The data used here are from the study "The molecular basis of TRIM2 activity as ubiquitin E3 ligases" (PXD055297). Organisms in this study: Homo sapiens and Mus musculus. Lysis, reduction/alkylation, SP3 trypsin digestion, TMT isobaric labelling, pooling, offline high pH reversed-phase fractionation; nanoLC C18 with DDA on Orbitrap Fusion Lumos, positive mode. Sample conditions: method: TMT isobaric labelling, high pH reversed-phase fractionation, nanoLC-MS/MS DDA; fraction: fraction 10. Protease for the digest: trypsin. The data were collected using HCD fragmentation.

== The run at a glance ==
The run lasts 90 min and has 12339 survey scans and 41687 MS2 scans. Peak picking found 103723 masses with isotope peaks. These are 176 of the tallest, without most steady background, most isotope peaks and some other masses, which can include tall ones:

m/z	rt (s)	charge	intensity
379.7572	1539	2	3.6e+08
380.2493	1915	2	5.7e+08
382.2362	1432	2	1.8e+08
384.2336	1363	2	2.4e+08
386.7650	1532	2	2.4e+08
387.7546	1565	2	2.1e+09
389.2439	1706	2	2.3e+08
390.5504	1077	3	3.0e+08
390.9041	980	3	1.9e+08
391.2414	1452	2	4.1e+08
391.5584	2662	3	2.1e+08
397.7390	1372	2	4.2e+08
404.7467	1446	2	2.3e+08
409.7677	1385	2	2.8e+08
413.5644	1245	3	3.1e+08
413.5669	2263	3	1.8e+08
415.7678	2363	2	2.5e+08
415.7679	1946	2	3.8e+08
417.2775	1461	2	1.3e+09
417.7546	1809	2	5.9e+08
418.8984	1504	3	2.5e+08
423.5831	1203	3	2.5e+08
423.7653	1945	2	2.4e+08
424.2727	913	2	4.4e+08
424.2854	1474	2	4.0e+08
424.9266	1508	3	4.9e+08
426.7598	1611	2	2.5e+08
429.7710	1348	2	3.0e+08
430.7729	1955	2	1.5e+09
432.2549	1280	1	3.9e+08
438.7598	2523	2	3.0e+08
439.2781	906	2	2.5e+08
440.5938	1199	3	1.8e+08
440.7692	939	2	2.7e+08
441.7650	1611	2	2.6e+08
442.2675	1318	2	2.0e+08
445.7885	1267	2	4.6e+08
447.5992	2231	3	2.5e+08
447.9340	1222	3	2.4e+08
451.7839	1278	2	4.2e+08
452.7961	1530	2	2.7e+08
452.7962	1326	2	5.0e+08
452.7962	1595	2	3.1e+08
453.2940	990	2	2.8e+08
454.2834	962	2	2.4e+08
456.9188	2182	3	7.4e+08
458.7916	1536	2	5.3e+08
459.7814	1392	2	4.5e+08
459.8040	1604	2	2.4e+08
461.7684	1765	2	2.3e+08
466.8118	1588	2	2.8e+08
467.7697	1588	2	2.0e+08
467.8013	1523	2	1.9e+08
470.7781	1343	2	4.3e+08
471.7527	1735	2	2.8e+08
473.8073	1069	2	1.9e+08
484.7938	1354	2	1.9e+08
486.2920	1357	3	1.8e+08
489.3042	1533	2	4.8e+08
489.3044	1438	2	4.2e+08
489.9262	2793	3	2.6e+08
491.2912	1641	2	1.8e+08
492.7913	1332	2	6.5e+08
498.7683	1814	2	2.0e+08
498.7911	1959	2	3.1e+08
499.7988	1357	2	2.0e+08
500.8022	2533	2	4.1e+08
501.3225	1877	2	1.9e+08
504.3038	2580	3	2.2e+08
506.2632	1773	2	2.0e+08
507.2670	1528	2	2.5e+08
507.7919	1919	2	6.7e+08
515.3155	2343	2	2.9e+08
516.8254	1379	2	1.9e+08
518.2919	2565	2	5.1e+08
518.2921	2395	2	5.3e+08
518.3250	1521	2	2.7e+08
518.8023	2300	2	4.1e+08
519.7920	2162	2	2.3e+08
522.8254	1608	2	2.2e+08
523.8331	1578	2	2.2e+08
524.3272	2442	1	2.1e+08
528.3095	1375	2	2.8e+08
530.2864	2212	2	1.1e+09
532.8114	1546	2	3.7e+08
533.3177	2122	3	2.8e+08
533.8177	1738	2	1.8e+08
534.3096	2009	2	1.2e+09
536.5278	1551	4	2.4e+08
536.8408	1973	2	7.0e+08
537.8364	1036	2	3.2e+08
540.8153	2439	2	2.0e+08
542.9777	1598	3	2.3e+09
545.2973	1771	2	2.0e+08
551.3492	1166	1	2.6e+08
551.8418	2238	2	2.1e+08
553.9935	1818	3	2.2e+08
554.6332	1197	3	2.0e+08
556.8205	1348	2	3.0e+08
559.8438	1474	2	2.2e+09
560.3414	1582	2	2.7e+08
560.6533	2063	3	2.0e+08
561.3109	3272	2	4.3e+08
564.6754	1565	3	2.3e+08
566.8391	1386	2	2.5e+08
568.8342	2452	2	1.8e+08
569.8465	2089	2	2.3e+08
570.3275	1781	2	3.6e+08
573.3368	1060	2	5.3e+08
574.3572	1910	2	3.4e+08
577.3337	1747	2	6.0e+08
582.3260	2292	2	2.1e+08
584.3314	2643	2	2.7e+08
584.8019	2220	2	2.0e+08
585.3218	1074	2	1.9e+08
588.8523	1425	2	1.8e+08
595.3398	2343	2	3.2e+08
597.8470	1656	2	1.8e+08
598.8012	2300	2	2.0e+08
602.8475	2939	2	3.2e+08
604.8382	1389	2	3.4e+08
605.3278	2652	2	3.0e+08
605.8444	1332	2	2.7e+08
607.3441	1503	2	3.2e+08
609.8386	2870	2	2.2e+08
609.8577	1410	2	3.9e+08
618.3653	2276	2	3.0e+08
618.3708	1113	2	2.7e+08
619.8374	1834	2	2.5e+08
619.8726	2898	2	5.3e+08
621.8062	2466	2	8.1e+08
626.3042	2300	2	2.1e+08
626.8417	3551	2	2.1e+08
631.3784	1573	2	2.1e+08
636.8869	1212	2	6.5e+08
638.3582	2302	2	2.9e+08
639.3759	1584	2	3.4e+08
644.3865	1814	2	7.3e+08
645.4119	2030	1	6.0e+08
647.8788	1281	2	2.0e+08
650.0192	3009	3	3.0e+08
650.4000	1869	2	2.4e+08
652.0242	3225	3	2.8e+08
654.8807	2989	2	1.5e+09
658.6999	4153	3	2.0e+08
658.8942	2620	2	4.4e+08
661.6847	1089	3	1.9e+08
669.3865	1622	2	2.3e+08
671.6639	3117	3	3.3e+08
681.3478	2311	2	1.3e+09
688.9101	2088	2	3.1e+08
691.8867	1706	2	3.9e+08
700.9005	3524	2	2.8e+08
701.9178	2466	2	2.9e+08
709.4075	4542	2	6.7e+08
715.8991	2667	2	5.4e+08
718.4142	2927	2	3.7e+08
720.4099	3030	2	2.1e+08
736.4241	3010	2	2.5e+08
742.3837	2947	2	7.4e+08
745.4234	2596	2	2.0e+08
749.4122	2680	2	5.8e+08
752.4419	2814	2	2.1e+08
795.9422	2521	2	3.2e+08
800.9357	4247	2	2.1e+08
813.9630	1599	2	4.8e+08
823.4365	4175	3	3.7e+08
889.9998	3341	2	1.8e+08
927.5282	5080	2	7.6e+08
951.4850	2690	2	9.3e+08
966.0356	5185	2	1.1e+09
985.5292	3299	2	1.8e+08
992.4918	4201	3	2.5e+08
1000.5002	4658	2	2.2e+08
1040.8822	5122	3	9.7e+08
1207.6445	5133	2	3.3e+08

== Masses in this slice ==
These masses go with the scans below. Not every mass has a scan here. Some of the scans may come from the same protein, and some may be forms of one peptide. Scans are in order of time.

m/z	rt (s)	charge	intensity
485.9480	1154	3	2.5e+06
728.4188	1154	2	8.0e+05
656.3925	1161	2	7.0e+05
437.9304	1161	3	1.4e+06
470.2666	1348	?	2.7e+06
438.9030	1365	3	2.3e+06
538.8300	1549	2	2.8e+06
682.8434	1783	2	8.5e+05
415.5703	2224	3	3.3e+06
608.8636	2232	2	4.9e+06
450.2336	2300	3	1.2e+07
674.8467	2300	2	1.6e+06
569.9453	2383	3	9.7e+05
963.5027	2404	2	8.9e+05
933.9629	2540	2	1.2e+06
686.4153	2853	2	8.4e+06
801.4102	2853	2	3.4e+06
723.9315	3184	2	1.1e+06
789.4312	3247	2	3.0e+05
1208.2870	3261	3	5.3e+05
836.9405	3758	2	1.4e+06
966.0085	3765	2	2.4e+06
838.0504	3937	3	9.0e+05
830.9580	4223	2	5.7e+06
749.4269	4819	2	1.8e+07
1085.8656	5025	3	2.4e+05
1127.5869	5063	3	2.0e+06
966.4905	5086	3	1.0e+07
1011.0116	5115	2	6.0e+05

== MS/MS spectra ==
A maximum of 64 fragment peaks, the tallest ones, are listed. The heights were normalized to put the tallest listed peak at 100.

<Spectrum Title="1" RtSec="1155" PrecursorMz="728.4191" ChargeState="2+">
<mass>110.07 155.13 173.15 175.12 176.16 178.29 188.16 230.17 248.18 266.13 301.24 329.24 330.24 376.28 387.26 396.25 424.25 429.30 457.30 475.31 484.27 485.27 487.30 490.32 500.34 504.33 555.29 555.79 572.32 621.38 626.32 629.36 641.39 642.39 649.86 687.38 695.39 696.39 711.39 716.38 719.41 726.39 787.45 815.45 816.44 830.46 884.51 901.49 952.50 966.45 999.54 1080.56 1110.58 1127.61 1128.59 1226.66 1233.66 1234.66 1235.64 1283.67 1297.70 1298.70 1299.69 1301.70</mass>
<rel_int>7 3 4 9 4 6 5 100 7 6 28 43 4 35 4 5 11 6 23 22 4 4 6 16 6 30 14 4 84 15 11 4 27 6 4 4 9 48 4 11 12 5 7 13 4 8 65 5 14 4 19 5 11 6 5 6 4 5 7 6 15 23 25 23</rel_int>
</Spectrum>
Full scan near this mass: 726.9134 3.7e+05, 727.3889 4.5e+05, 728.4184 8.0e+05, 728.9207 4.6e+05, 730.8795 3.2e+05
Best hit: (tmt)-VQN(deam)GSVHQK(tmt)
Estimated confidence: 0.99
Labelled peaks:
- immonium H, 110.07
- intact tag, 230.17
- int HQ, 266.13
- a1, 301.24
- b1, 329.24
- y1, 376.28
- a2, 429.30
- b2, 457.30
- y2, 504.33
- b3-NH3, 555.29
- y8-NH3^2+, 555.79
- b3, 572.32
- y3, 641.39
- b5, 716.38
- prec-H2O^2+, 719.41
- a6, 787.45
- b6, 815.45
- y6, 884.51
- b7, 952.50
- y7, 999.54
- b8, 1080.56
- y8-NH3, 1110.58
- y8, 1127.61

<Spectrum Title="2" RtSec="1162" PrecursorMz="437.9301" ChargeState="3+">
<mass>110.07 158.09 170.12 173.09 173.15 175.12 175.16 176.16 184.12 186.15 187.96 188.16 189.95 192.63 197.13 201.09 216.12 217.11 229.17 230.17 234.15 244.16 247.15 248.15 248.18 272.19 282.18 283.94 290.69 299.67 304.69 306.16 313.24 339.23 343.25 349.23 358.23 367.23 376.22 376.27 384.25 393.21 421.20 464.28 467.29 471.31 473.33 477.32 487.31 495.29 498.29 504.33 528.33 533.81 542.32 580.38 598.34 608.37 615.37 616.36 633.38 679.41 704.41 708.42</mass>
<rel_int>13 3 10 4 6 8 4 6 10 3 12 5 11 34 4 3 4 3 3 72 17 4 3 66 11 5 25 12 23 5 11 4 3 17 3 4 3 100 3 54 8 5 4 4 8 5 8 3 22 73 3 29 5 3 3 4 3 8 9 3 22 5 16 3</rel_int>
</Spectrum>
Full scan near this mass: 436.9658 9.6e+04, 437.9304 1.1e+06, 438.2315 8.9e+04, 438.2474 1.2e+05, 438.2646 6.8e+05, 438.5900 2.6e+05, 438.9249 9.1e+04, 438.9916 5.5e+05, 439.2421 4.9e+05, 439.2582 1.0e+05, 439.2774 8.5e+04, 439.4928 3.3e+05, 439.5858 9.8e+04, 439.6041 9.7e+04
Best hit: (tmt)-HQLAEQK(tmt)
Estimated confidence: 0.99
Labelled peaks:
- immonium H, 110.07
- int AE-CO, 173.09
- b1^2+, 184.12
- int AE, 201.09
- intact tag, 230.17
- y2-NH3^2+, 244.16
- b2^2+, 248.15
- b3^2+, 304.69
- a1, 339.23
- b1, 367.23
- y1, 376.27
- y6-H2O^2+, 464.28
- a2, 467.29
- y2-NH3, 487.31
- b2, 495.29
- y2, 504.33
- a3, 580.38
- b3, 608.37
- y3-H2O, 615.37
- y3, 633.38
- b4, 679.41
- y4, 704.41

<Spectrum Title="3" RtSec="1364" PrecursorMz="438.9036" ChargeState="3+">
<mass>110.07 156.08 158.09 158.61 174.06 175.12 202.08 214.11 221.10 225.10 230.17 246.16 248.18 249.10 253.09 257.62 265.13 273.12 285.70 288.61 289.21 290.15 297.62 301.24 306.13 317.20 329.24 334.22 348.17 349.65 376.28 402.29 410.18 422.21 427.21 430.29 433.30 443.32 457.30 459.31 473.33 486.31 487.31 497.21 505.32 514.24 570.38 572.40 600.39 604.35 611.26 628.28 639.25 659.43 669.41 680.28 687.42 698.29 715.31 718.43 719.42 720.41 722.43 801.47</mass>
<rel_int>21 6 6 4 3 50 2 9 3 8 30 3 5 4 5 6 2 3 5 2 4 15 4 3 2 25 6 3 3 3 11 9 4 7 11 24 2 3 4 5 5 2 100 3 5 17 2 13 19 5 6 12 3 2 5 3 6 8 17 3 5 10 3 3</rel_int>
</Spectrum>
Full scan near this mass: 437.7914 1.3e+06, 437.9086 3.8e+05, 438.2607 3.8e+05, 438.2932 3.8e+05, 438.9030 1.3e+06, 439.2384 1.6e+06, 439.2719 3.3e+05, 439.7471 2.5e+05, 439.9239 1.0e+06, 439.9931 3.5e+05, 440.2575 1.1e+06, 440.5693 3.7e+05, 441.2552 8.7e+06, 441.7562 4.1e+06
Best hit: (tmt)-SLGLSNSHDR
Estimated confidence: 0.99
Labelled peaks:
- immonium H, 110.07
- y1-NH3, 158.09
- y1, 175.12
- int SN, 202.08
- y3^2+, 214.11
- int SH, 225.10
- intact tag, 230.17
- int HD, 253.09
- y4^2+, 257.62
- y2-NH3, 273.12
- a1, 289.21
- y2, 290.15
- y5-NH3^2+, 306.13
- b1, 317.20
- y6-NH3^2+, 349.65
- a2, 402.29
- y3-NH3, 410.18
- y3, 427.21
- b2, 430.29
- a3, 459.31
- b3, 487.31
- y4-NH3, 497.21
- y4, 514.24
- a4, 572.40
- b4, 600.39
- y5-NH3, 611.26
- y5, 628.28
- a5, 659.43
- b5-H2O, 669.41
- b5, 687.42
- y6-NH3, 698.29
- y6, 715.31
- b6, 801.47

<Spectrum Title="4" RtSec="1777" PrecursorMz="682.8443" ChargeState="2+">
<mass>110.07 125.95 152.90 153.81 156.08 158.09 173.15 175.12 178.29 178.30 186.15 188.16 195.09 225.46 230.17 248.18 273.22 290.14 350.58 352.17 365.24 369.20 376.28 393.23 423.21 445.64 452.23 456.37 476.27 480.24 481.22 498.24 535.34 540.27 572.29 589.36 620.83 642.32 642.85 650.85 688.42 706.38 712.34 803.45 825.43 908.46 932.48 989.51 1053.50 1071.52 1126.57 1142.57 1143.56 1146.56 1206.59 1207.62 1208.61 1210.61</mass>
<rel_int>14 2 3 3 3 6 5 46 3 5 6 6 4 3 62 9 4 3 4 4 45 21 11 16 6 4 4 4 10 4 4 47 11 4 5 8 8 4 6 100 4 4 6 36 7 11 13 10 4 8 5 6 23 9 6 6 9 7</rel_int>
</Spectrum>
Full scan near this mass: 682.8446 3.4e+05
Best hit: (tmt)-YM(ox)IVDEGHR
Estimated confidence: 0.99
Labelled peaks:
- immonium H, 110.07
- y1-NH3, 158.09
- y1, 175.12
- intact tag, 230.17
- y3-NH3, 352.17
- a1, 365.24
- y3, 369.20
- b1, 393.23
- b2-CH4SO, 476.27
- y4-H2O, 480.24
- y4, 498.24
- b2, 540.27
- b3-CH4SO, 589.36
- prec-CH4SO^2+, 650.85
- y6, 712.34
- b5-CH4SO, 803.45
- y7, 825.43
- y8-CH4SO, 908.46
- b7-CH4SO, 989.51
- b7, 1053.50
- b8-CH4SO, 1126.57

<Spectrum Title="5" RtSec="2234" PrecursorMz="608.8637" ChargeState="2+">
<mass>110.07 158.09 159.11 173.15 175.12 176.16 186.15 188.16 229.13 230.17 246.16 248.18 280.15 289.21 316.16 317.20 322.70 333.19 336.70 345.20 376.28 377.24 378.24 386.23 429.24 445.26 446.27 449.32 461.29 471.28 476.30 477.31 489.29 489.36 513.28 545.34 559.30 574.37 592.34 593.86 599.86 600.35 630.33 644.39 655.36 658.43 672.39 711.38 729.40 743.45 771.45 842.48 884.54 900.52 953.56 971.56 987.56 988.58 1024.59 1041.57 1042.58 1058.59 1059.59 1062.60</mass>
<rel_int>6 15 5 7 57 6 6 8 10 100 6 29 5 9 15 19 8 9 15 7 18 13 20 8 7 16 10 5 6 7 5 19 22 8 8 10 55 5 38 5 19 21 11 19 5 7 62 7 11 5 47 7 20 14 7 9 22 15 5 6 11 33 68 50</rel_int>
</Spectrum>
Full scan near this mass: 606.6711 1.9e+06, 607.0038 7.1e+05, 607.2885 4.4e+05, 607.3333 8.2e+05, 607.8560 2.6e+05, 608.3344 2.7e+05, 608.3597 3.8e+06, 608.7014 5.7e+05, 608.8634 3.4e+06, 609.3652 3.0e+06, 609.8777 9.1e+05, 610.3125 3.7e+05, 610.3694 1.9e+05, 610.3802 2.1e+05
Best hit: (tmt)-SQNIVLSAR
Estimated confidence: 0.99
Labelled peaks:
- y1-NH3, 158.09
- y1, 175.12
- y2-NH3, 229.13
- intact tag, 230.17
- y2, 246.16
- a1, 289.21
- y3-NH3, 316.16
- b1, 317.20
- y3, 333.19
- y4-NH3, 429.24
- b2, 445.26
- y4, 446.27
- y5, 545.34
- b3, 559.30
- prec-H2O^2+, 599.86
- prec-NH3^2+, 600.35
- a4, 644.39
- b4-NH3, 655.36
- y6, 658.43
- b4, 672.39
- b5, 771.45
- b6, 884.54
- y8, 900.52
- b7-H2O, 953.56
- b7, 971.56
- b8-H2O, 1024.59

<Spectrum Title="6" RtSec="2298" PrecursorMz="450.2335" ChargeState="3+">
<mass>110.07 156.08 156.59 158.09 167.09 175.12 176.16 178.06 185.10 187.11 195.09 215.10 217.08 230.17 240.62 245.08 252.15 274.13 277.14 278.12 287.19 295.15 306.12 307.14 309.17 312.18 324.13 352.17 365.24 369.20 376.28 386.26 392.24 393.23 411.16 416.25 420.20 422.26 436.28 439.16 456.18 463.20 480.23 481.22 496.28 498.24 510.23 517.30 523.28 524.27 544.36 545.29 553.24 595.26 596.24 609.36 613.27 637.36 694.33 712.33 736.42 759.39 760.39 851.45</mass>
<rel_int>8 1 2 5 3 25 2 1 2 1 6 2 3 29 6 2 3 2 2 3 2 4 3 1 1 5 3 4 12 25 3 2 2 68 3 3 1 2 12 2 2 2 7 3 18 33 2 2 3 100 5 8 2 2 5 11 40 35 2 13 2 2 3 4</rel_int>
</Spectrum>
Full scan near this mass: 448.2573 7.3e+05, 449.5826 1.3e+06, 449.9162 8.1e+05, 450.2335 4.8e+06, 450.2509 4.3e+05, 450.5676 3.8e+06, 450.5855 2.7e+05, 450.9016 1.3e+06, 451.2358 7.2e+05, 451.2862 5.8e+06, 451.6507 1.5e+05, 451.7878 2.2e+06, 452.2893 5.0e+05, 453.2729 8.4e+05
Against scan 4, the neutral mass is about 16.00 Da lighter. The peaks in common include scan 4's b1, y1, y3, y4 and y6. Shifted by that mass: that scan's b2 to 524.27.
Best hit: (tmt)-YMIVDEGHR
Estimated confidence: 0.99
Labelled peaks:
- immonium H, 110.07
- y2^2+, 156.59
- y1-NH3, 158.09
- int GH-CO, 167.09
- y1, 175.12
- y3^2+, 185.10
- int VD-CO, 187.11
- int GH, 195.09
- int VD, 215.10
- int DE-CO, 217.08
- intact tag, 230.17
- y4-H2O^2+, 240.62
- int DE, 245.08
- y2-NH3, 295.15
- int EGH-H2O, 306.12
- y5^2+, 307.14
- y2, 312.18
- int EGH, 324.13
- y3-NH3, 352.17
- a1, 365.24
- y3, 369.20
- b1, 393.23
- int DEGH, 439.16
- y4-H2O, 480.23
- y4-NH3, 481.22
- a2, 496.28
- y4, 498.24
- b2, 524.27
- y5-H2O, 595.26
- y5-NH3, 596.24
- a3, 609.36
- y5, 613.27
- b3, 637.36
- y6-H2O, 694.33
- y6, 712.33
- b4, 736.42
- b5, 851.45

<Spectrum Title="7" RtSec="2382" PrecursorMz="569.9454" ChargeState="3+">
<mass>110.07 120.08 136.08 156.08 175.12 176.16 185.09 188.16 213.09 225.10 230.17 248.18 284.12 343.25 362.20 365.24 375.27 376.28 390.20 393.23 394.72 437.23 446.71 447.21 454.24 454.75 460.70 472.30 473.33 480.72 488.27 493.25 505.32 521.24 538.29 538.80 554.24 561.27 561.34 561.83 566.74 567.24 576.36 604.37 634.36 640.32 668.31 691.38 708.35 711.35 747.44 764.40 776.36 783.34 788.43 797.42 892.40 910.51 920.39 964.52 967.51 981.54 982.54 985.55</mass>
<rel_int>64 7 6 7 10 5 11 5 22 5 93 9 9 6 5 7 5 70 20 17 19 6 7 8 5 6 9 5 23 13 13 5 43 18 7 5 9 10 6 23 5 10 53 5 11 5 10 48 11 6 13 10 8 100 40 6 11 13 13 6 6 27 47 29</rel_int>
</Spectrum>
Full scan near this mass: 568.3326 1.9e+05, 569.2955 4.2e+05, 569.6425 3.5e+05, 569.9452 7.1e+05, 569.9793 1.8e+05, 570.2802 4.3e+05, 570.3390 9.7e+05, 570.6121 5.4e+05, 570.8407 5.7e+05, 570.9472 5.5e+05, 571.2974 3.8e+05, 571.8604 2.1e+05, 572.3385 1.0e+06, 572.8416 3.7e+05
Best hit: (tmt)-C(cam)MFDHPDAEK(tmt)
Estimated confidence: 0.99
Labelled peaks:
- immonium H, 110.07
- immonium F, 120.08
- int PD-CO, 185.09
- int PD, 213.09
- intact tag, 230.17
- int PDA, 284.12
- a1, 362.20
- y1, 376.28
- b1, 390.20
- y5^2+, 394.72
- y6-H2O^2+, 454.24
- b5^2+, 460.70
- a2, 493.25
- y2, 505.32
- b2, 521.24
- b7^2+, 566.74
- y3, 576.36
- a3, 640.32
- b3, 668.31
- y4, 691.38
- b4, 783.34
- y5, 788.43
- a5, 892.40
- b5, 920.39

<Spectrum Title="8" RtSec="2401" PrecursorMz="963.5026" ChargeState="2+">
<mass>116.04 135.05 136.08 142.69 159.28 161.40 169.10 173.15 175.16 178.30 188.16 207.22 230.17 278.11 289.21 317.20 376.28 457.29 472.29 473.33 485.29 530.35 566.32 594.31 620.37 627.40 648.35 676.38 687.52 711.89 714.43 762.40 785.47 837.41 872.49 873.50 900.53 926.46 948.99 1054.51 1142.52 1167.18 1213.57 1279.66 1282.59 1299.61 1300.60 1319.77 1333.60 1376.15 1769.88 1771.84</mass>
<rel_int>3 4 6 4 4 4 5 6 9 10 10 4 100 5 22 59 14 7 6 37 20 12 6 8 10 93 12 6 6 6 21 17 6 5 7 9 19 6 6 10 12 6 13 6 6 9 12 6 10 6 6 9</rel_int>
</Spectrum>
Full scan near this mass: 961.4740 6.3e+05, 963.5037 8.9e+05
Best hit: (tmt)-SPAYNYESASPGPK(tmt)
Estimated confidence: 0.99
Labelled peaks:
- immonium Y, 136.08
- int PA, 169.10
- intact tag, 230.17
- int YN, 278.11
- a1, 289.21
- b1, 317.20
- y1, 376.28
- a3, 457.29
- y2, 473.33
- b3, 485.29
- y3, 530.35
- y4, 627.40
- b4, 648.35
- y5, 714.43
- b5, 762.40
- y6, 785.47
- y7, 872.49
- b7, 1054.51
- b10-NH3, 1282.59
- b10, 1299.61

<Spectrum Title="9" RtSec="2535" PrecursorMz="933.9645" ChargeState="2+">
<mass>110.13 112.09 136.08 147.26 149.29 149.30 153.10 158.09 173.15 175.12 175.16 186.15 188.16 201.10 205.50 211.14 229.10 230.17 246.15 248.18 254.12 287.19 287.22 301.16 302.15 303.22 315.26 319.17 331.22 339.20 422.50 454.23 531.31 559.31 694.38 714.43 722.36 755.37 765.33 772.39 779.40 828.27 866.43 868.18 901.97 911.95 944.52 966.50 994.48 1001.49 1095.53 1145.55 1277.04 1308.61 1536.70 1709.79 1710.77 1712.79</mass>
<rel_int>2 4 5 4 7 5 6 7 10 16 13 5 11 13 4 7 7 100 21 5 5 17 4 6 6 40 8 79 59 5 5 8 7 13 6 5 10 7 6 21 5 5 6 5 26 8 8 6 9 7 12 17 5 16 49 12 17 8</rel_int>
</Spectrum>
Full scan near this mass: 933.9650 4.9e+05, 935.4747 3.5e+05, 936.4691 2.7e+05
Best hit: (tmt)-TPMYGSQTPLQDGSR
Estimated confidence: 0.99
Labelled peaks:
- immonium R-NH3, 112.09
- immonium Y, 136.08
- y1-NH3, 158.09
- y1, 175.12
- int PM-CO, 201.10
- int PL, 211.14
- int PM, 229.10
- intact tag, 230.17
- y3-H2O, 301.16
- y3-NH3, 302.15
- a1, 303.22
- y3, 319.17
- b1, 331.22
- int PLQ, 339.20
- int PLQD, 454.23
- a3, 531.31
- b3, 559.31
- a4, 694.38
- b4, 722.36
- y7-NH3, 755.37
- y7, 772.39
- b5, 779.40
- b6, 866.43
- b7, 994.48
- y9, 1001.49
- b8, 1095.53
- y11, 1145.55
- y12, 1308.61
- y14, 1536.70

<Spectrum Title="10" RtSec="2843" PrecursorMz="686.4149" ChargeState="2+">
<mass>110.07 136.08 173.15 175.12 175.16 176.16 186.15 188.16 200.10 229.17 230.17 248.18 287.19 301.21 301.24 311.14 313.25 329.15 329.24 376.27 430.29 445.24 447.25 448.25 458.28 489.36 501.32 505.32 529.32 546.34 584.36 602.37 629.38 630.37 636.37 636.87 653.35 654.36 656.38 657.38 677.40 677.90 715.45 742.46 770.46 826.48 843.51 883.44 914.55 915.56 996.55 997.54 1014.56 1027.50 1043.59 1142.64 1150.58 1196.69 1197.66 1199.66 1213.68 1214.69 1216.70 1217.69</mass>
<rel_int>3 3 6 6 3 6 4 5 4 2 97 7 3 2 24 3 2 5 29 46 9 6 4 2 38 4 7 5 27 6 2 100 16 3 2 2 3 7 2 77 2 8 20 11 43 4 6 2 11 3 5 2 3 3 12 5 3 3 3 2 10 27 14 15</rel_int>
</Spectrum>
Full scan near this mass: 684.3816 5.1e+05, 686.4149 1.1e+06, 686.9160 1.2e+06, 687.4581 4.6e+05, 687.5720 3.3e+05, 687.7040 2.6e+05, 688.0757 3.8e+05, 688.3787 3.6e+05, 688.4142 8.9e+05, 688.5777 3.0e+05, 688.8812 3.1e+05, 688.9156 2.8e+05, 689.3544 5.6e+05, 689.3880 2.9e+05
Best hit: (tmt)-VEAQLPEK(tmt)
Estimated confidence: 0.99
Labelled peaks:
- int AQ, 200.10
- intact tag, 230.17
- a1, 301.24
- int EAQ-H2O, 311.14
- int EAQ, 329.15
- b1, 329.24
- y1, 376.27
- a2, 430.29
- b2, 458.28
- a3, 501.32
- y2, 505.32
- b3, 529.32
- y3-H2O, 584.36
- y3, 602.37
- a4, 629.38
- b4, 657.38
- prec-H2O^2+, 677.40
- prec-NH3^2+, 677.90
- y4, 715.45
- a5, 742.46
- b5, 770.46
- y5-NH3, 826.48
- y5, 843.51
- y6, 914.55
- b7, 996.55
- y7, 1043.59

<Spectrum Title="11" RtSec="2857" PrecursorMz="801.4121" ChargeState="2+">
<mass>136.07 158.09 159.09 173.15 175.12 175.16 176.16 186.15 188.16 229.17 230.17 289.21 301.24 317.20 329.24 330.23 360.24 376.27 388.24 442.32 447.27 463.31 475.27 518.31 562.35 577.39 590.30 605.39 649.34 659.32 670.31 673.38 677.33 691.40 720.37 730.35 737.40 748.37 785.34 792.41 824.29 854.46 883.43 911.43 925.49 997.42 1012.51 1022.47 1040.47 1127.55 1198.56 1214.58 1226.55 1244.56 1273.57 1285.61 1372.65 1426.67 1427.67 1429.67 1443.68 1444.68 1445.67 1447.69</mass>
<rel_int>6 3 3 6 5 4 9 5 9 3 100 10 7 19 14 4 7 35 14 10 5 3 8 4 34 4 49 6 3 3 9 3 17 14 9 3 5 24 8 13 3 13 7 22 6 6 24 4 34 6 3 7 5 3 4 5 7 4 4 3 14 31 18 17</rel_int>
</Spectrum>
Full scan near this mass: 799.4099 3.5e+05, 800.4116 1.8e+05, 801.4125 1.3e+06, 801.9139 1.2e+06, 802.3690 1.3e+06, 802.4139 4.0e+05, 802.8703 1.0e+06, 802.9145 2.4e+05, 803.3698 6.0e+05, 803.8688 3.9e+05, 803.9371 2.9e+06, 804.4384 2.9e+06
Best hit: (tmt)-SASDSAYEWK(tmt)
Estimated confidence: 0.99
Labelled peaks:
- immonium Y, 136.07
- immonium W, 159.09
- intact tag, 230.17
- a1, 289.21
- b1, 317.20
- a2, 360.24
- y1, 376.27
- b2, 388.24
- a3, 447.27
- b3, 475.27
- y2, 562.35
- b4, 590.30
- a5, 649.34
- b5-H2O, 659.32
- y3-H2O, 673.38
- b5, 677.33
- y3, 691.40
- a6, 720.37
- b6-H2O, 730.35
- b6, 748.37
- prec-H2O^2+, 792.41
- y4, 854.46
- a7, 883.43
- b7, 911.43
- y5, 925.49
- b8-H2O, 1022.47
- b8, 1040.47
- y7, 1127.55
- y8, 1214.58
- b9, 1226.55
- y9, 1285.61

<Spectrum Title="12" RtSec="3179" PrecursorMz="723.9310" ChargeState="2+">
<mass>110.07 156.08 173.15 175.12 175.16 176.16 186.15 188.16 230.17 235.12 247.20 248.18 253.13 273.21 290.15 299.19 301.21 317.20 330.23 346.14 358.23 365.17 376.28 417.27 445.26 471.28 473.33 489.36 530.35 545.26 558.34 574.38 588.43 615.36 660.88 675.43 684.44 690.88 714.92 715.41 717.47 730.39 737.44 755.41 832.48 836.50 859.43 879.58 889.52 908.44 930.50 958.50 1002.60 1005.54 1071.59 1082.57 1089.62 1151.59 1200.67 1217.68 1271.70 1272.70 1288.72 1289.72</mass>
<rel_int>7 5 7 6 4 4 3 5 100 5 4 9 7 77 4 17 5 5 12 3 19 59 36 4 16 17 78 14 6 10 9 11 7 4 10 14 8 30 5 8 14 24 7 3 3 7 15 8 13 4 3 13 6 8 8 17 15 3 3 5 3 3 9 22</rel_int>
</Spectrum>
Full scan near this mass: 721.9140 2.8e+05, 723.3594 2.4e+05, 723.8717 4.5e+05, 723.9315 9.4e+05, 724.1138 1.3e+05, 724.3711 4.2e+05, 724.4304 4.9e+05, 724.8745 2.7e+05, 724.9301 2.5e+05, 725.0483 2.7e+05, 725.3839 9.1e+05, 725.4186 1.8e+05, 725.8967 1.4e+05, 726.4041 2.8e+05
Best hit: (tmt)-QSLGDEVLK(tmt)
Estimated confidence: 0.99
Labelled peaks:
- intact tag, 230.17
- a1, 330.23
- b1, 358.23
- y1, 376.28
- a2, 417.27
- b2, 445.26
- y2, 489.36
- a3, 530.35
- b3, 558.34
- y3, 588.43
- b4, 615.36
- prec-H2O^2+, 714.92
- prec-NH3^2+, 715.41
- y4, 717.47
- b5, 730.39
- b6, 859.43
- y6, 889.52
- a7, 930.50
- b7, 958.50
- y7, 1002.60
- b8, 1071.59
- y8, 1089.62

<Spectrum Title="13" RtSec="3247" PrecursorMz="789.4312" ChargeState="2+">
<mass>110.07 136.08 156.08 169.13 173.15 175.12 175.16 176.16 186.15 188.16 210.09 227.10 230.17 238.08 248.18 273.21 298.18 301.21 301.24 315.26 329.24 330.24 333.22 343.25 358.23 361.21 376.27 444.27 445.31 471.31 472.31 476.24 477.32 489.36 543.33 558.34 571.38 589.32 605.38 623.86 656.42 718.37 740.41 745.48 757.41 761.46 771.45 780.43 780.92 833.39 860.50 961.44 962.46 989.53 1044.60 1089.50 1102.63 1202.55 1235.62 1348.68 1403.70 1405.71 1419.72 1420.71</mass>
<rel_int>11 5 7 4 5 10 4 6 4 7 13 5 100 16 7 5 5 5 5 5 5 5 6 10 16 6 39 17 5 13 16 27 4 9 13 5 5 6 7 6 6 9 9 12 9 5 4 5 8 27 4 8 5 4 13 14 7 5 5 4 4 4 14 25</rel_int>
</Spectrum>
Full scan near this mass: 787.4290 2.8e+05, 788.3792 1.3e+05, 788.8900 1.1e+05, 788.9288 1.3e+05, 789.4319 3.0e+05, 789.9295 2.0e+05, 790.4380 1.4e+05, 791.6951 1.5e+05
Best hit: (tmt)-MDLEDQQIK(tmt)
Estimated confidence: 0.99
Labelled peaks:
- intact tag, 230.17
- a1, 333.22
- b1, 361.21
- y1, 376.27
- b2, 476.24
- y2, 489.36
- b3, 589.32
- b4, 718.37
- y4, 745.48
- prec-H2O^2+, 780.43
- prec-NH3^2+, 780.92
- b5, 833.39
- y5, 860.50
- b6, 961.44
- y6, 989.53
- b7, 1089.50
- y7, 1102.63

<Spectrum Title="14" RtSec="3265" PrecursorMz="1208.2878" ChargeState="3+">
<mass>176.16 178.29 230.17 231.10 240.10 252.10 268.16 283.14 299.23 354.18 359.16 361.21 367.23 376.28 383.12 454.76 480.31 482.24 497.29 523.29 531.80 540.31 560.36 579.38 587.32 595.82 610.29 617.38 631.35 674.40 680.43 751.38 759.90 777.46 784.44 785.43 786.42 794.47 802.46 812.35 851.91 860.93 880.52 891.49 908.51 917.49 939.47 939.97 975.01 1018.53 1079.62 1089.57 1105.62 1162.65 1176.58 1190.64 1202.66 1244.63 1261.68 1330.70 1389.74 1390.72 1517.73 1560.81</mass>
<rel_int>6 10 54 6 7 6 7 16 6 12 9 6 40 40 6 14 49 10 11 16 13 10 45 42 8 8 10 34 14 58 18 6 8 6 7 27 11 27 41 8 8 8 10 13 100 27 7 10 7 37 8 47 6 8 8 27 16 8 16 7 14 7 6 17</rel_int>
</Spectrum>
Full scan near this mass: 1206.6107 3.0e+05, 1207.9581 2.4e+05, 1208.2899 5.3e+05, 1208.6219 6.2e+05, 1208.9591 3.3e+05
Best hit: (tmt)-HLVTNNPGQAQQSDSAAITEQLATDQGGPSK(tmt) picked at isotope +1
Estimated confidence: 0.85
Other contenders: (tmt)-HLVTNNPGQAQQ(deam)SDSAAITEQLATDQGGPSK(tmt) (0.05); (tmt)-HLVTNNPGQAQ(deam)QSDSAAITEQLATDQGGPSK(tmt) (0.05)
The 1 Da shift has two readings: isotope or deamidation.
Labelled peaks (first sequence):
- intact tag, 230.17
- int TE, 231.10
- int PGQ, 283.14
- int PGQA, 354.18
- int TEQ, 359.16
- b1, 367.23
- y1, 376.28
- b6^2+, 454.76
- b2, 480.31
- int PGQAQ, 482.24
- b8-NH3^2+, 523.29
- b8^2+, 531.80
- y3, 560.36
- b3, 579.38
- b9-NH3^2+, 587.32
- b9^2+, 595.82
- int PGQAQQ, 610.29
- y4, 617.38
- b10^2+, 631.35
- y5, 674.40
- b4, 680.43
- y6-H2O, 784.44
- y6-NH3, 785.43
- b5, 794.47
- y6, 802.46
- b14-NH3^2+, 851.91
- a6, 880.52
- b6-NH3, 891.49
- b6, 908.51
- y7, 917.49
- b16^2+, 939.47
- y8, 1018.53
- y9, 1089.57
- a9, 1162.65
- b9, 1190.64
- y10, 1202.66
- b10, 1261.68
- y11, 1330.70
- b11, 1389.74
- y13, 1560.81

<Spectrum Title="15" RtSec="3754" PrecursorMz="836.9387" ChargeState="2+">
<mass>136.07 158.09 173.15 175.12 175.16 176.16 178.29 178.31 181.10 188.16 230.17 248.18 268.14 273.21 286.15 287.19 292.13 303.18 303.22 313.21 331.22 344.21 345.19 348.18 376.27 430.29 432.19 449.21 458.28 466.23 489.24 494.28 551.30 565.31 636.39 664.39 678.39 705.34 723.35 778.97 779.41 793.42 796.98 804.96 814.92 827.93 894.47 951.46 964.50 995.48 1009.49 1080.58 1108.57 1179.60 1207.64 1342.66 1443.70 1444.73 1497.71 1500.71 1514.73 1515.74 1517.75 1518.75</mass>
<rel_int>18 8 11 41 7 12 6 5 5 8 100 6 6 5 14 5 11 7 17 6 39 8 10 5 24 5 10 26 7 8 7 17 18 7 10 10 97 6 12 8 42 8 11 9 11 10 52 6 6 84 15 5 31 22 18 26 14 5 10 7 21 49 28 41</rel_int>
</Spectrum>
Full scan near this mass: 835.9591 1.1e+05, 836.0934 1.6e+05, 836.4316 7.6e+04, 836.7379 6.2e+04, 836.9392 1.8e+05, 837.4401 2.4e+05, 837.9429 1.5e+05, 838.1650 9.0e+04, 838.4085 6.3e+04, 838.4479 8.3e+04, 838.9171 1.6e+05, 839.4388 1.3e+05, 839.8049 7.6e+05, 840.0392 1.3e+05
Best hit: (tmt)-TYGLDTDLVYQR
Estimated confidence: 0.99
Labelled peaks:
- immonium Y, 136.07
- y1-NH3, 158.09
- y1, 175.12
- intact tag, 230.17
- y2-NH3, 286.15
- int YQ, 292.13
- y2, 303.18
- a1, 303.22
- b1, 331.22
- y3-NH3, 449.21
- b2, 494.28
- b3, 551.30
- y4, 565.31
- a4, 636.39
- b4, 664.39
- y5, 678.39
- b5, 779.41
- y6, 793.42
- prec-H2O^2+, 827.93
- y7, 894.47
- b7, 995.48
- y8, 1009.49
- b8, 1108.57
- y10, 1179.60
- b9, 1207.64
- y11, 1342.66

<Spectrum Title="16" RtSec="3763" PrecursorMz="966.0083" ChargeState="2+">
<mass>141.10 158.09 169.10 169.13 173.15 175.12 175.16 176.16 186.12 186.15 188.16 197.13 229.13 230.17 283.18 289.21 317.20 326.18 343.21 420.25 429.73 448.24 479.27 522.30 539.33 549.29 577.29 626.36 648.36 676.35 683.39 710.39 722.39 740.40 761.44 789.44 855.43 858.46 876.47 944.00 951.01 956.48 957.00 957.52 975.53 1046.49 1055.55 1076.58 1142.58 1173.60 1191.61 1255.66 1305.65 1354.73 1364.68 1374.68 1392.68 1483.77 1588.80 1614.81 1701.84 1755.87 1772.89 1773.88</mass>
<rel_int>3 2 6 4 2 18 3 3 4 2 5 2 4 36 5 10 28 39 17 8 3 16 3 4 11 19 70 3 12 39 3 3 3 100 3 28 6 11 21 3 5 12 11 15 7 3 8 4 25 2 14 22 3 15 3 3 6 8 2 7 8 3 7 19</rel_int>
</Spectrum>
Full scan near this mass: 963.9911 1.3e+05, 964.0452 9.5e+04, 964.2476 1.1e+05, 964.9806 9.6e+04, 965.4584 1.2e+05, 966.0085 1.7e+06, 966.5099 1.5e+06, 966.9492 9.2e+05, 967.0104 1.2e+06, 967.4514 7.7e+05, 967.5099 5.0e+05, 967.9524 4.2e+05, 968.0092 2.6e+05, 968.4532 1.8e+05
Best hit: (tmt)-SMEVLSVTDGGSPVPAR
Estimated confidence: 0.99
Labelled peaks:
- int PA-CO, 141.10
- y1-NH3, 158.09
- int PA, 169.10
- int PV-CO, 169.13
- y1, 175.12
- int PV, 197.13
- y2-NH3, 229.13
- intact tag, 230.17
- a1, 289.21
- b1, 317.20
- y3-NH3, 326.18
- y3, 343.21
- a2, 420.25
- b2, 448.24
- y5-NH3, 522.30
- y5, 539.33
- a3, 549.29
- b3, 577.29
- y6, 626.36
- a4, 648.36
- b4, 676.35
- y7, 683.39
- y8-H2O, 722.39
- y8, 740.40
- a5, 761.44
- b5, 789.44
- y9, 855.43
- b6-H2O, 858.46
- b6, 876.47
- y10, 956.48
- prec-H2O^2+, 957.00
- b7, 975.53
- y11, 1055.55
- b8, 1076.58
- y12, 1142.58
- b9-H2O, 1173.60
- b9, 1191.61
- y13, 1255.66
- b11, 1305.65
- y14, 1354.73
- b12-H2O, 1374.68
- b12, 1392.68
- y15, 1483.77
- b14, 1588.80
- y16, 1614.81

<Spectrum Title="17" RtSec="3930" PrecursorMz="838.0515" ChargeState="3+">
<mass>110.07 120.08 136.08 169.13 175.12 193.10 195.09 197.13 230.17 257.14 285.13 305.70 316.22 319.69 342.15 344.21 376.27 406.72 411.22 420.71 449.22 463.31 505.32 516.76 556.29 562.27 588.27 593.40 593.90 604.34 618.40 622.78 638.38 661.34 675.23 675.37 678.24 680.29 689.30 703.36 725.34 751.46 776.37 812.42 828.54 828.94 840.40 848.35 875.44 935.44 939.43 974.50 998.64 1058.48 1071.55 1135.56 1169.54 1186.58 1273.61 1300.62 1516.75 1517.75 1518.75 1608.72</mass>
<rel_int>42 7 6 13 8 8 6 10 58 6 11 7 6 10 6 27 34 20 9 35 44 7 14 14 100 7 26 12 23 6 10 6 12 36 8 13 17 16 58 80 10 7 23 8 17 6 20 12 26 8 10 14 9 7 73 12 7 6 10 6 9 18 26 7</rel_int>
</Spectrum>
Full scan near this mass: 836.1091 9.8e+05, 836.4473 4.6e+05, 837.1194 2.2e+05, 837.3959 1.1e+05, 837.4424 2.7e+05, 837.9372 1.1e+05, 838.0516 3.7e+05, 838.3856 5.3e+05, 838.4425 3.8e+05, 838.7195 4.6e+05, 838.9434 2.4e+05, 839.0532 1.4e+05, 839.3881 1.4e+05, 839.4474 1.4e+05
Best hit: (tmt)-NPDFHGYDSDPVVDVW(kyn)NM(ox)R
Estimated confidence: 0.85
Labelled peaks:
- immonium H, 110.07
- immonium F, 120.08
- immonium Y, 136.08
- int PV-CO, 169.13
- y1, 175.12
- int HG, 195.09
- int PV, 197.13
- intact tag, 230.17
- int FH-CO, 257.14
- int FH, 285.13
- a1, 316.22
- int FHG, 342.15
- b1, 344.21
- int DPVV, 411.22
- b5^2+, 420.71
- b6^2+, 449.22
- b3, 556.29
- y4-CH4SO, 562.27
- b8^2+, 588.27
- b9-H2O^2+, 622.78
- y5-CH4SO, 661.34
- a4, 675.37
- b10-H2O^2+, 680.29
- b10^2+, 689.30
- b4, 703.36
- y5, 725.34
- y6-CH4SO, 776.37
- y7-CH4SO, 875.44
- y7, 939.43
- y8-CH4SO, 974.50
- y9-CH4SO, 1071.55
- y9, 1135.56
- y10-CH4SO, 1186.58
- y11-CH4SO, 1273.61
- y14-CH4SO, 1608.72

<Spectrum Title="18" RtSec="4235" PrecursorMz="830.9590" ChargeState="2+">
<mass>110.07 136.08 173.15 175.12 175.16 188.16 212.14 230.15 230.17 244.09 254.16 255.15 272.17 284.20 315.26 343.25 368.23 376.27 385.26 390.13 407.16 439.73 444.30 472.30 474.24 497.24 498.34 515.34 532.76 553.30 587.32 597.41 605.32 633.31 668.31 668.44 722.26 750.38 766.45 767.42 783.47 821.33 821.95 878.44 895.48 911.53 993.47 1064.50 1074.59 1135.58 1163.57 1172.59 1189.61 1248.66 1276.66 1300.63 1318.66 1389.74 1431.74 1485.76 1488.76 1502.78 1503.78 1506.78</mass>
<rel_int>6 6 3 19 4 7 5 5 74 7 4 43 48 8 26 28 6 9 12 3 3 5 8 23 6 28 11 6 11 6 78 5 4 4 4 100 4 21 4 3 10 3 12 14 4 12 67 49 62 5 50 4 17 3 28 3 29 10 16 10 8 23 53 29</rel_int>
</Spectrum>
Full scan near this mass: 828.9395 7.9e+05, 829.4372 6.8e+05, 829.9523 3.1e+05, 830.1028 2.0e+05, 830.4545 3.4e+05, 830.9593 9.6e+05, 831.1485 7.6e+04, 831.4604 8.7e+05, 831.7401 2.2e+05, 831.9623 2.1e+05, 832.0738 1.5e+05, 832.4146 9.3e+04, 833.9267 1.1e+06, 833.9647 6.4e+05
Best hit: (tmt)-LEDYQDAVIIPR
Estimated confidence: 0.99
Labelled peaks:
- immonium Y, 136.08
- y1, 175.12
- intact tag, 230.17
- int QD, 244.09
- y2-H2O, 254.16
- y2-NH3, 255.15
- y2, 272.17
- int AVI, 284.20
- a1, 315.26
- b1, 343.25
- y3-NH3, 368.23
- y3, 385.26
- int DYQ, 407.16
- a2, 444.30
- b2, 472.30
- y4, 498.34
- b3, 587.32
- y5, 597.41
- y6, 668.44
- b4, 750.38
- y7-NH3, 766.45
- y7, 783.47
- prec-H2O^2+, 821.95
- b5, 878.44
- y8, 911.53
- b6, 993.47
- b7, 1064.50
- y9, 1074.59
- a8, 1135.58
- b8, 1163.57
- y10-NH3, 1172.59
- y10, 1189.61
- a9, 1248.66
- b9, 1276.66
- y11-H2O, 1300.63
- y11, 1318.66
- b10, 1389.74

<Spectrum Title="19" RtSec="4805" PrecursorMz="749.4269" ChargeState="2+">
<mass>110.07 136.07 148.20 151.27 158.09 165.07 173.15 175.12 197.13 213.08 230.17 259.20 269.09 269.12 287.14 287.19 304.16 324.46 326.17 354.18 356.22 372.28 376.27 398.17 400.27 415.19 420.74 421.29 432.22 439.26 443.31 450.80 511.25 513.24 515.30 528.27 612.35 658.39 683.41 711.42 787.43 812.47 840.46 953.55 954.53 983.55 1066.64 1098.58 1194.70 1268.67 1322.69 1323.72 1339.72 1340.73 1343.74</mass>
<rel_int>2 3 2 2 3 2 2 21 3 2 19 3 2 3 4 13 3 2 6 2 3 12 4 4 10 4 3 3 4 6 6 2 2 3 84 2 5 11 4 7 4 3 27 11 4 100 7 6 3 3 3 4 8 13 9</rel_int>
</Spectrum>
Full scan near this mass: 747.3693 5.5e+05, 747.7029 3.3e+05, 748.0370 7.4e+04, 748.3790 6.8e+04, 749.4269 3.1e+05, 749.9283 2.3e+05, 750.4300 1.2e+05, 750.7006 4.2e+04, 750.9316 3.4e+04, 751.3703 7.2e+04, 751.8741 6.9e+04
Best hit: (tmt)-GLDPVEILQER
Estimated confidence: 0.99
Labelled peaks:
- y1-NH3, 158.09
- y1, 175.12
- int PV, 197.13
- int DP, 213.08
- intact tag, 230.17
- a1, 259.20
- y2-NH3, 287.14
- b1, 287.19
- y2, 304.16
- int LDP, 326.17
- int EIL, 356.22
- a2, 372.28
- b2, 400.27
- y3-NH3, 415.19
- y3, 432.22
- int PVEI, 439.26
- b3, 515.30
- y4-NH3, 528.27
- b4, 612.35
- y5, 658.39
- b5, 711.42
- y6, 787.43
- a6, 812.47
- b6, 840.46
- b7, 953.55
- y8, 983.55
- b8, 1066.64
- y9, 1098.58
- b9, 1194.70
- b10, 1323.72

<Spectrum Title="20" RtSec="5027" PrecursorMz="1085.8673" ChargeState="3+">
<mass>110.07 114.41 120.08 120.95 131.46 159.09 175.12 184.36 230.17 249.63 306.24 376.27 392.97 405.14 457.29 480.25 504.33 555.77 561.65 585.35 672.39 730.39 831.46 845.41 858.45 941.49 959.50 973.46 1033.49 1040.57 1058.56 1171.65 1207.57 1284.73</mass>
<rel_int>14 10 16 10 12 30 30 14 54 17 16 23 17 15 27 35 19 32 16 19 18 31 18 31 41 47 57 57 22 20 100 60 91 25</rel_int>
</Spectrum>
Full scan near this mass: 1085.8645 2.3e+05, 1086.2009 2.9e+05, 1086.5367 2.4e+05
Best hit: (tmt)-NLQSADTVIIFDSDWNPHQDLQAQDR
Estimated confidence: 0.99
Labelled peaks:
- immonium H, 110.07
- immonium F, 120.08
- immonium W, 159.09
- y1, 175.12
- intact tag, 230.17
- b2, 457.29
- y9^2+, 555.77
- b3, 585.35
- b4, 672.39
- y6, 730.39
- y7, 845.41
- b6, 858.45
- b7-H2O, 941.49
- b7, 959.50
- y8, 973.46
- b8-H2O, 1040.57
- b8, 1058.56
- b9, 1171.65
- y10, 1207.57
- b10, 1284.73

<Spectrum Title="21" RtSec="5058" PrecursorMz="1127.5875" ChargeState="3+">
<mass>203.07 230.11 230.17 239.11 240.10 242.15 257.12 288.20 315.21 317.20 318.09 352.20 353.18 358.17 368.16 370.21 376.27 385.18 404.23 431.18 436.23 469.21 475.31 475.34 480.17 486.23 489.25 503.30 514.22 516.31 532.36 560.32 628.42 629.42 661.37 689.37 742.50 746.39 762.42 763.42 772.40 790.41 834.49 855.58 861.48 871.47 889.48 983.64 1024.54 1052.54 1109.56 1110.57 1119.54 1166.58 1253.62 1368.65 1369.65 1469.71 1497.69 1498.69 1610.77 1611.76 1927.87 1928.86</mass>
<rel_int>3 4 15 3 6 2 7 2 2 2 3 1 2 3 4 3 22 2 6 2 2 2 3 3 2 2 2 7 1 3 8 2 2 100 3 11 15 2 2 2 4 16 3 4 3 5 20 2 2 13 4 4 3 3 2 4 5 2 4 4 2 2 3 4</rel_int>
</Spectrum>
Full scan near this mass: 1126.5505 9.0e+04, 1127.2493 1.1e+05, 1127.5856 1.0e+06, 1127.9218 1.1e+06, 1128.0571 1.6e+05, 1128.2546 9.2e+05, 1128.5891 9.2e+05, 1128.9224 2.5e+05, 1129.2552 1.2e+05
Best hit: (tmt)-SSVGETVYGGSDELSDDITQQQLLPGVK(tmt)
Estimated confidence: 0.99
Labelled peaks:
- int SD, 203.07
- int TQ, 230.11
- intact tag, 230.17
- int QL, 242.15
- int QQ, 257.12
- y4^2+, 315.21
- b1, 317.20
- int SDD, 318.09
- int TQQ, 358.17
- int QQL, 370.21
- y1, 376.27
- int QQQ, 385.18
- b2, 404.23
- int LSDD, 431.18
- a3, 475.31
- y2, 475.34
- int TQQQ, 486.23
- b3, 503.30
- y3, 532.36
- b4, 560.32
- y4, 629.42
- a5, 661.37
- b5, 689.37
- y5, 742.50
- a6, 762.42
- b6-H2O, 772.40
- b6, 790.41
- y6, 855.58
- a7, 861.48
- b7-H2O, 871.47
- b7, 889.48
- y7, 983.64
- b8, 1052.54
- b9, 1109.56
- b9 13C, 1110.57
- b10, 1166.58
- b11, 1253.62
- b12, 1368.65
- b12 13C, 1369.65
- b13, 1497.69
- b13 13C, 1498.69
- b14, 1610.77
- b14 13C, 1611.76
- b17, 1927.87
- b17 13C, 1928.86

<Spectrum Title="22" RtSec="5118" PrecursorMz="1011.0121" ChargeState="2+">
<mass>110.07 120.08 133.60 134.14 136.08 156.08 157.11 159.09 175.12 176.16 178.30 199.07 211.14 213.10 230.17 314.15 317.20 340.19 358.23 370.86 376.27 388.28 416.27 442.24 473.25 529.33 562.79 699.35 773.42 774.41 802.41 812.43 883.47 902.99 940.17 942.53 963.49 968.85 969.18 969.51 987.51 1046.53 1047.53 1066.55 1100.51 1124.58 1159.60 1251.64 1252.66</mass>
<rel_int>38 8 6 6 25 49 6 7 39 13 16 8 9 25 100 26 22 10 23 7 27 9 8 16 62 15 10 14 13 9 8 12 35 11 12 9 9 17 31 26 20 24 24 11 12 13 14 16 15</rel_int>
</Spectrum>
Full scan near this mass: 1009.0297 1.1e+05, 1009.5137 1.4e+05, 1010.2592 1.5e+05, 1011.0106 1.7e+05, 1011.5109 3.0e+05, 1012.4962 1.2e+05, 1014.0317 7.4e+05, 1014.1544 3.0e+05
Best hit: (tmt)-QDPELAYISSNFITGH
Estimated confidence: 0.99
Labelled peaks:
- immonium H, 110.07
- immonium F, 120.08
- immonium Y, 136.08
- y1, 156.08
- y2, 213.10
- intact tag, 230.17
- y3, 314.15
- int PEL, 340.19
- b1, 358.23
- b2, 473.25
- b4, 699.35
- b5, 812.43
- b6, 883.47
- b7, 1046.53
- b7 13C, 1047.53

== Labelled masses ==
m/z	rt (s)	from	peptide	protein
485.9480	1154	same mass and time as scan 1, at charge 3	(tmt)-VQN(deam)GSVHQK(tmt)	Ythdf2
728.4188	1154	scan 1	(tmt)-VQN(deam)GSVHQK(tmt)	Ythdf2
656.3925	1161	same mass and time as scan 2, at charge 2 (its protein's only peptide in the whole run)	(tmt)-HQLAEQK(tmt)	Rnf41 (rests on one peptide)
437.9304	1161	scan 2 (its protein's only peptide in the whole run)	(tmt)-HQLAEQK(tmt)	Rnf41 (rests on one peptide)
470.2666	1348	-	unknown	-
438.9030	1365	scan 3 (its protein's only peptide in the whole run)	(tmt)-SLGLSNSHDR	Samd14 (rests on one peptide)
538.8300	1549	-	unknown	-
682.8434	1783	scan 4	(tmt)-YM(ox)IVDEGHR	Smarca4 (or a close relative)
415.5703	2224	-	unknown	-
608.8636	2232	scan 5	(tmt)-SQNIVLSAR	Nbas
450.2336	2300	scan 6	(tmt)-YMIVDEGHR	Smarca4 (or a close relative)
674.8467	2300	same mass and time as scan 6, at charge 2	(tmt)-YMIVDEGHR	Smarca4 (or a close relative)
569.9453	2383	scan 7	(tmt)-C(cam)MFDHPDAEK(tmt)	Dicer1
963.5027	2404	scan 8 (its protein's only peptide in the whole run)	(tmt)-SPAYNYESASPGPK(tmt)	Slx4ip (rests on one peptide)
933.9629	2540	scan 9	(tmt)-TPMYGSQTPLQDGSR	Supt5h
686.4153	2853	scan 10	(tmt)-VEAQLPEK(tmt)	Smarca4
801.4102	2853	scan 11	(tmt)-SASDSAYEWK(tmt)	Dicer1
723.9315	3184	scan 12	(tmt)-QSLGDEVLK(tmt)	Nbas
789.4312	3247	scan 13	(tmt)-MDLEDQQIK(tmt)	Supt5h
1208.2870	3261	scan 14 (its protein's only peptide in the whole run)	(tmt)-HLVTNNPGQAQQSDSAAITEQLATDQGGPSK(tmt) picked at isotope +1	Slx4ip (rests on one peptide)
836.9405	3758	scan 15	(tmt)-TYGLDTDLVYQR	Nbas
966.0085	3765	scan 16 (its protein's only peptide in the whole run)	(tmt)-SMEVLSVTDGGSPVPAR	Brsk2 (rests on one peptide)
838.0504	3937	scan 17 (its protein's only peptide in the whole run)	(tmt)-NPDFHGYDSDPVVDVW(kyn)NM(ox)R	Ndufb11 (rests on one peptide)
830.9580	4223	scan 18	(tmt)-LEDYQDAVIIPR	Dicer1
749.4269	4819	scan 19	(tmt)-GLDPVEILQER	Smarca4 (or a close relative)
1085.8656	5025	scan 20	(tmt)-NLQSADTVIIFDSDWNPHQDLQAQDR	Smarca4
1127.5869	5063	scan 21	(tmt)-SSVGETVYGGSDELSDDITQQQLLPGVK(tmt)	Supt5h
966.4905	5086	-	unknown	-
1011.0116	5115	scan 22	(tmt)-QDPELAYISSNFITGH	Dicer1

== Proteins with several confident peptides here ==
- Scans 4, 6, 10, 19 and 20: 4 peptides of SWI/SNF-related matrix-associated actin-dependent regulator of chromatin subfamily A member 4 (Smarca4, Q3TKT4). These scans cover residues 360-370, 877-885, 984-991 and 1164-1189 of its 1613 residues. 2 of the peptides could also come from a close relative.
- Scans 5, 12 and 15: 3 peptides of Neuroblastoma amplified sequence (Nbas, E9Q411). These scans cover residues 547-558, 721-729 and 2199-2207 of its 2356 residues.
- Scans 7, 11, 18 and 22: 4 peptides of Endoribonuclease Dicer (Dicer1, Q8R418). These scans cover residues 467-482, 924-935, 1469-1478 and 1642-1651 of its 1916 residues.
- Scans 8 and 14: 2 peptides of Protein SLX4IP (Slx4ip, Q9D7Y9). These scans cover residues 268-281 and 366-396 of its 413 residues.
- Scans 9, 13 and 21: 3 peptides of Transcription elongation factor SPT5 (Supt5h, O55201). These scans cover residues 146-173, 778-792 and 1061-1069 of its 1082 residues.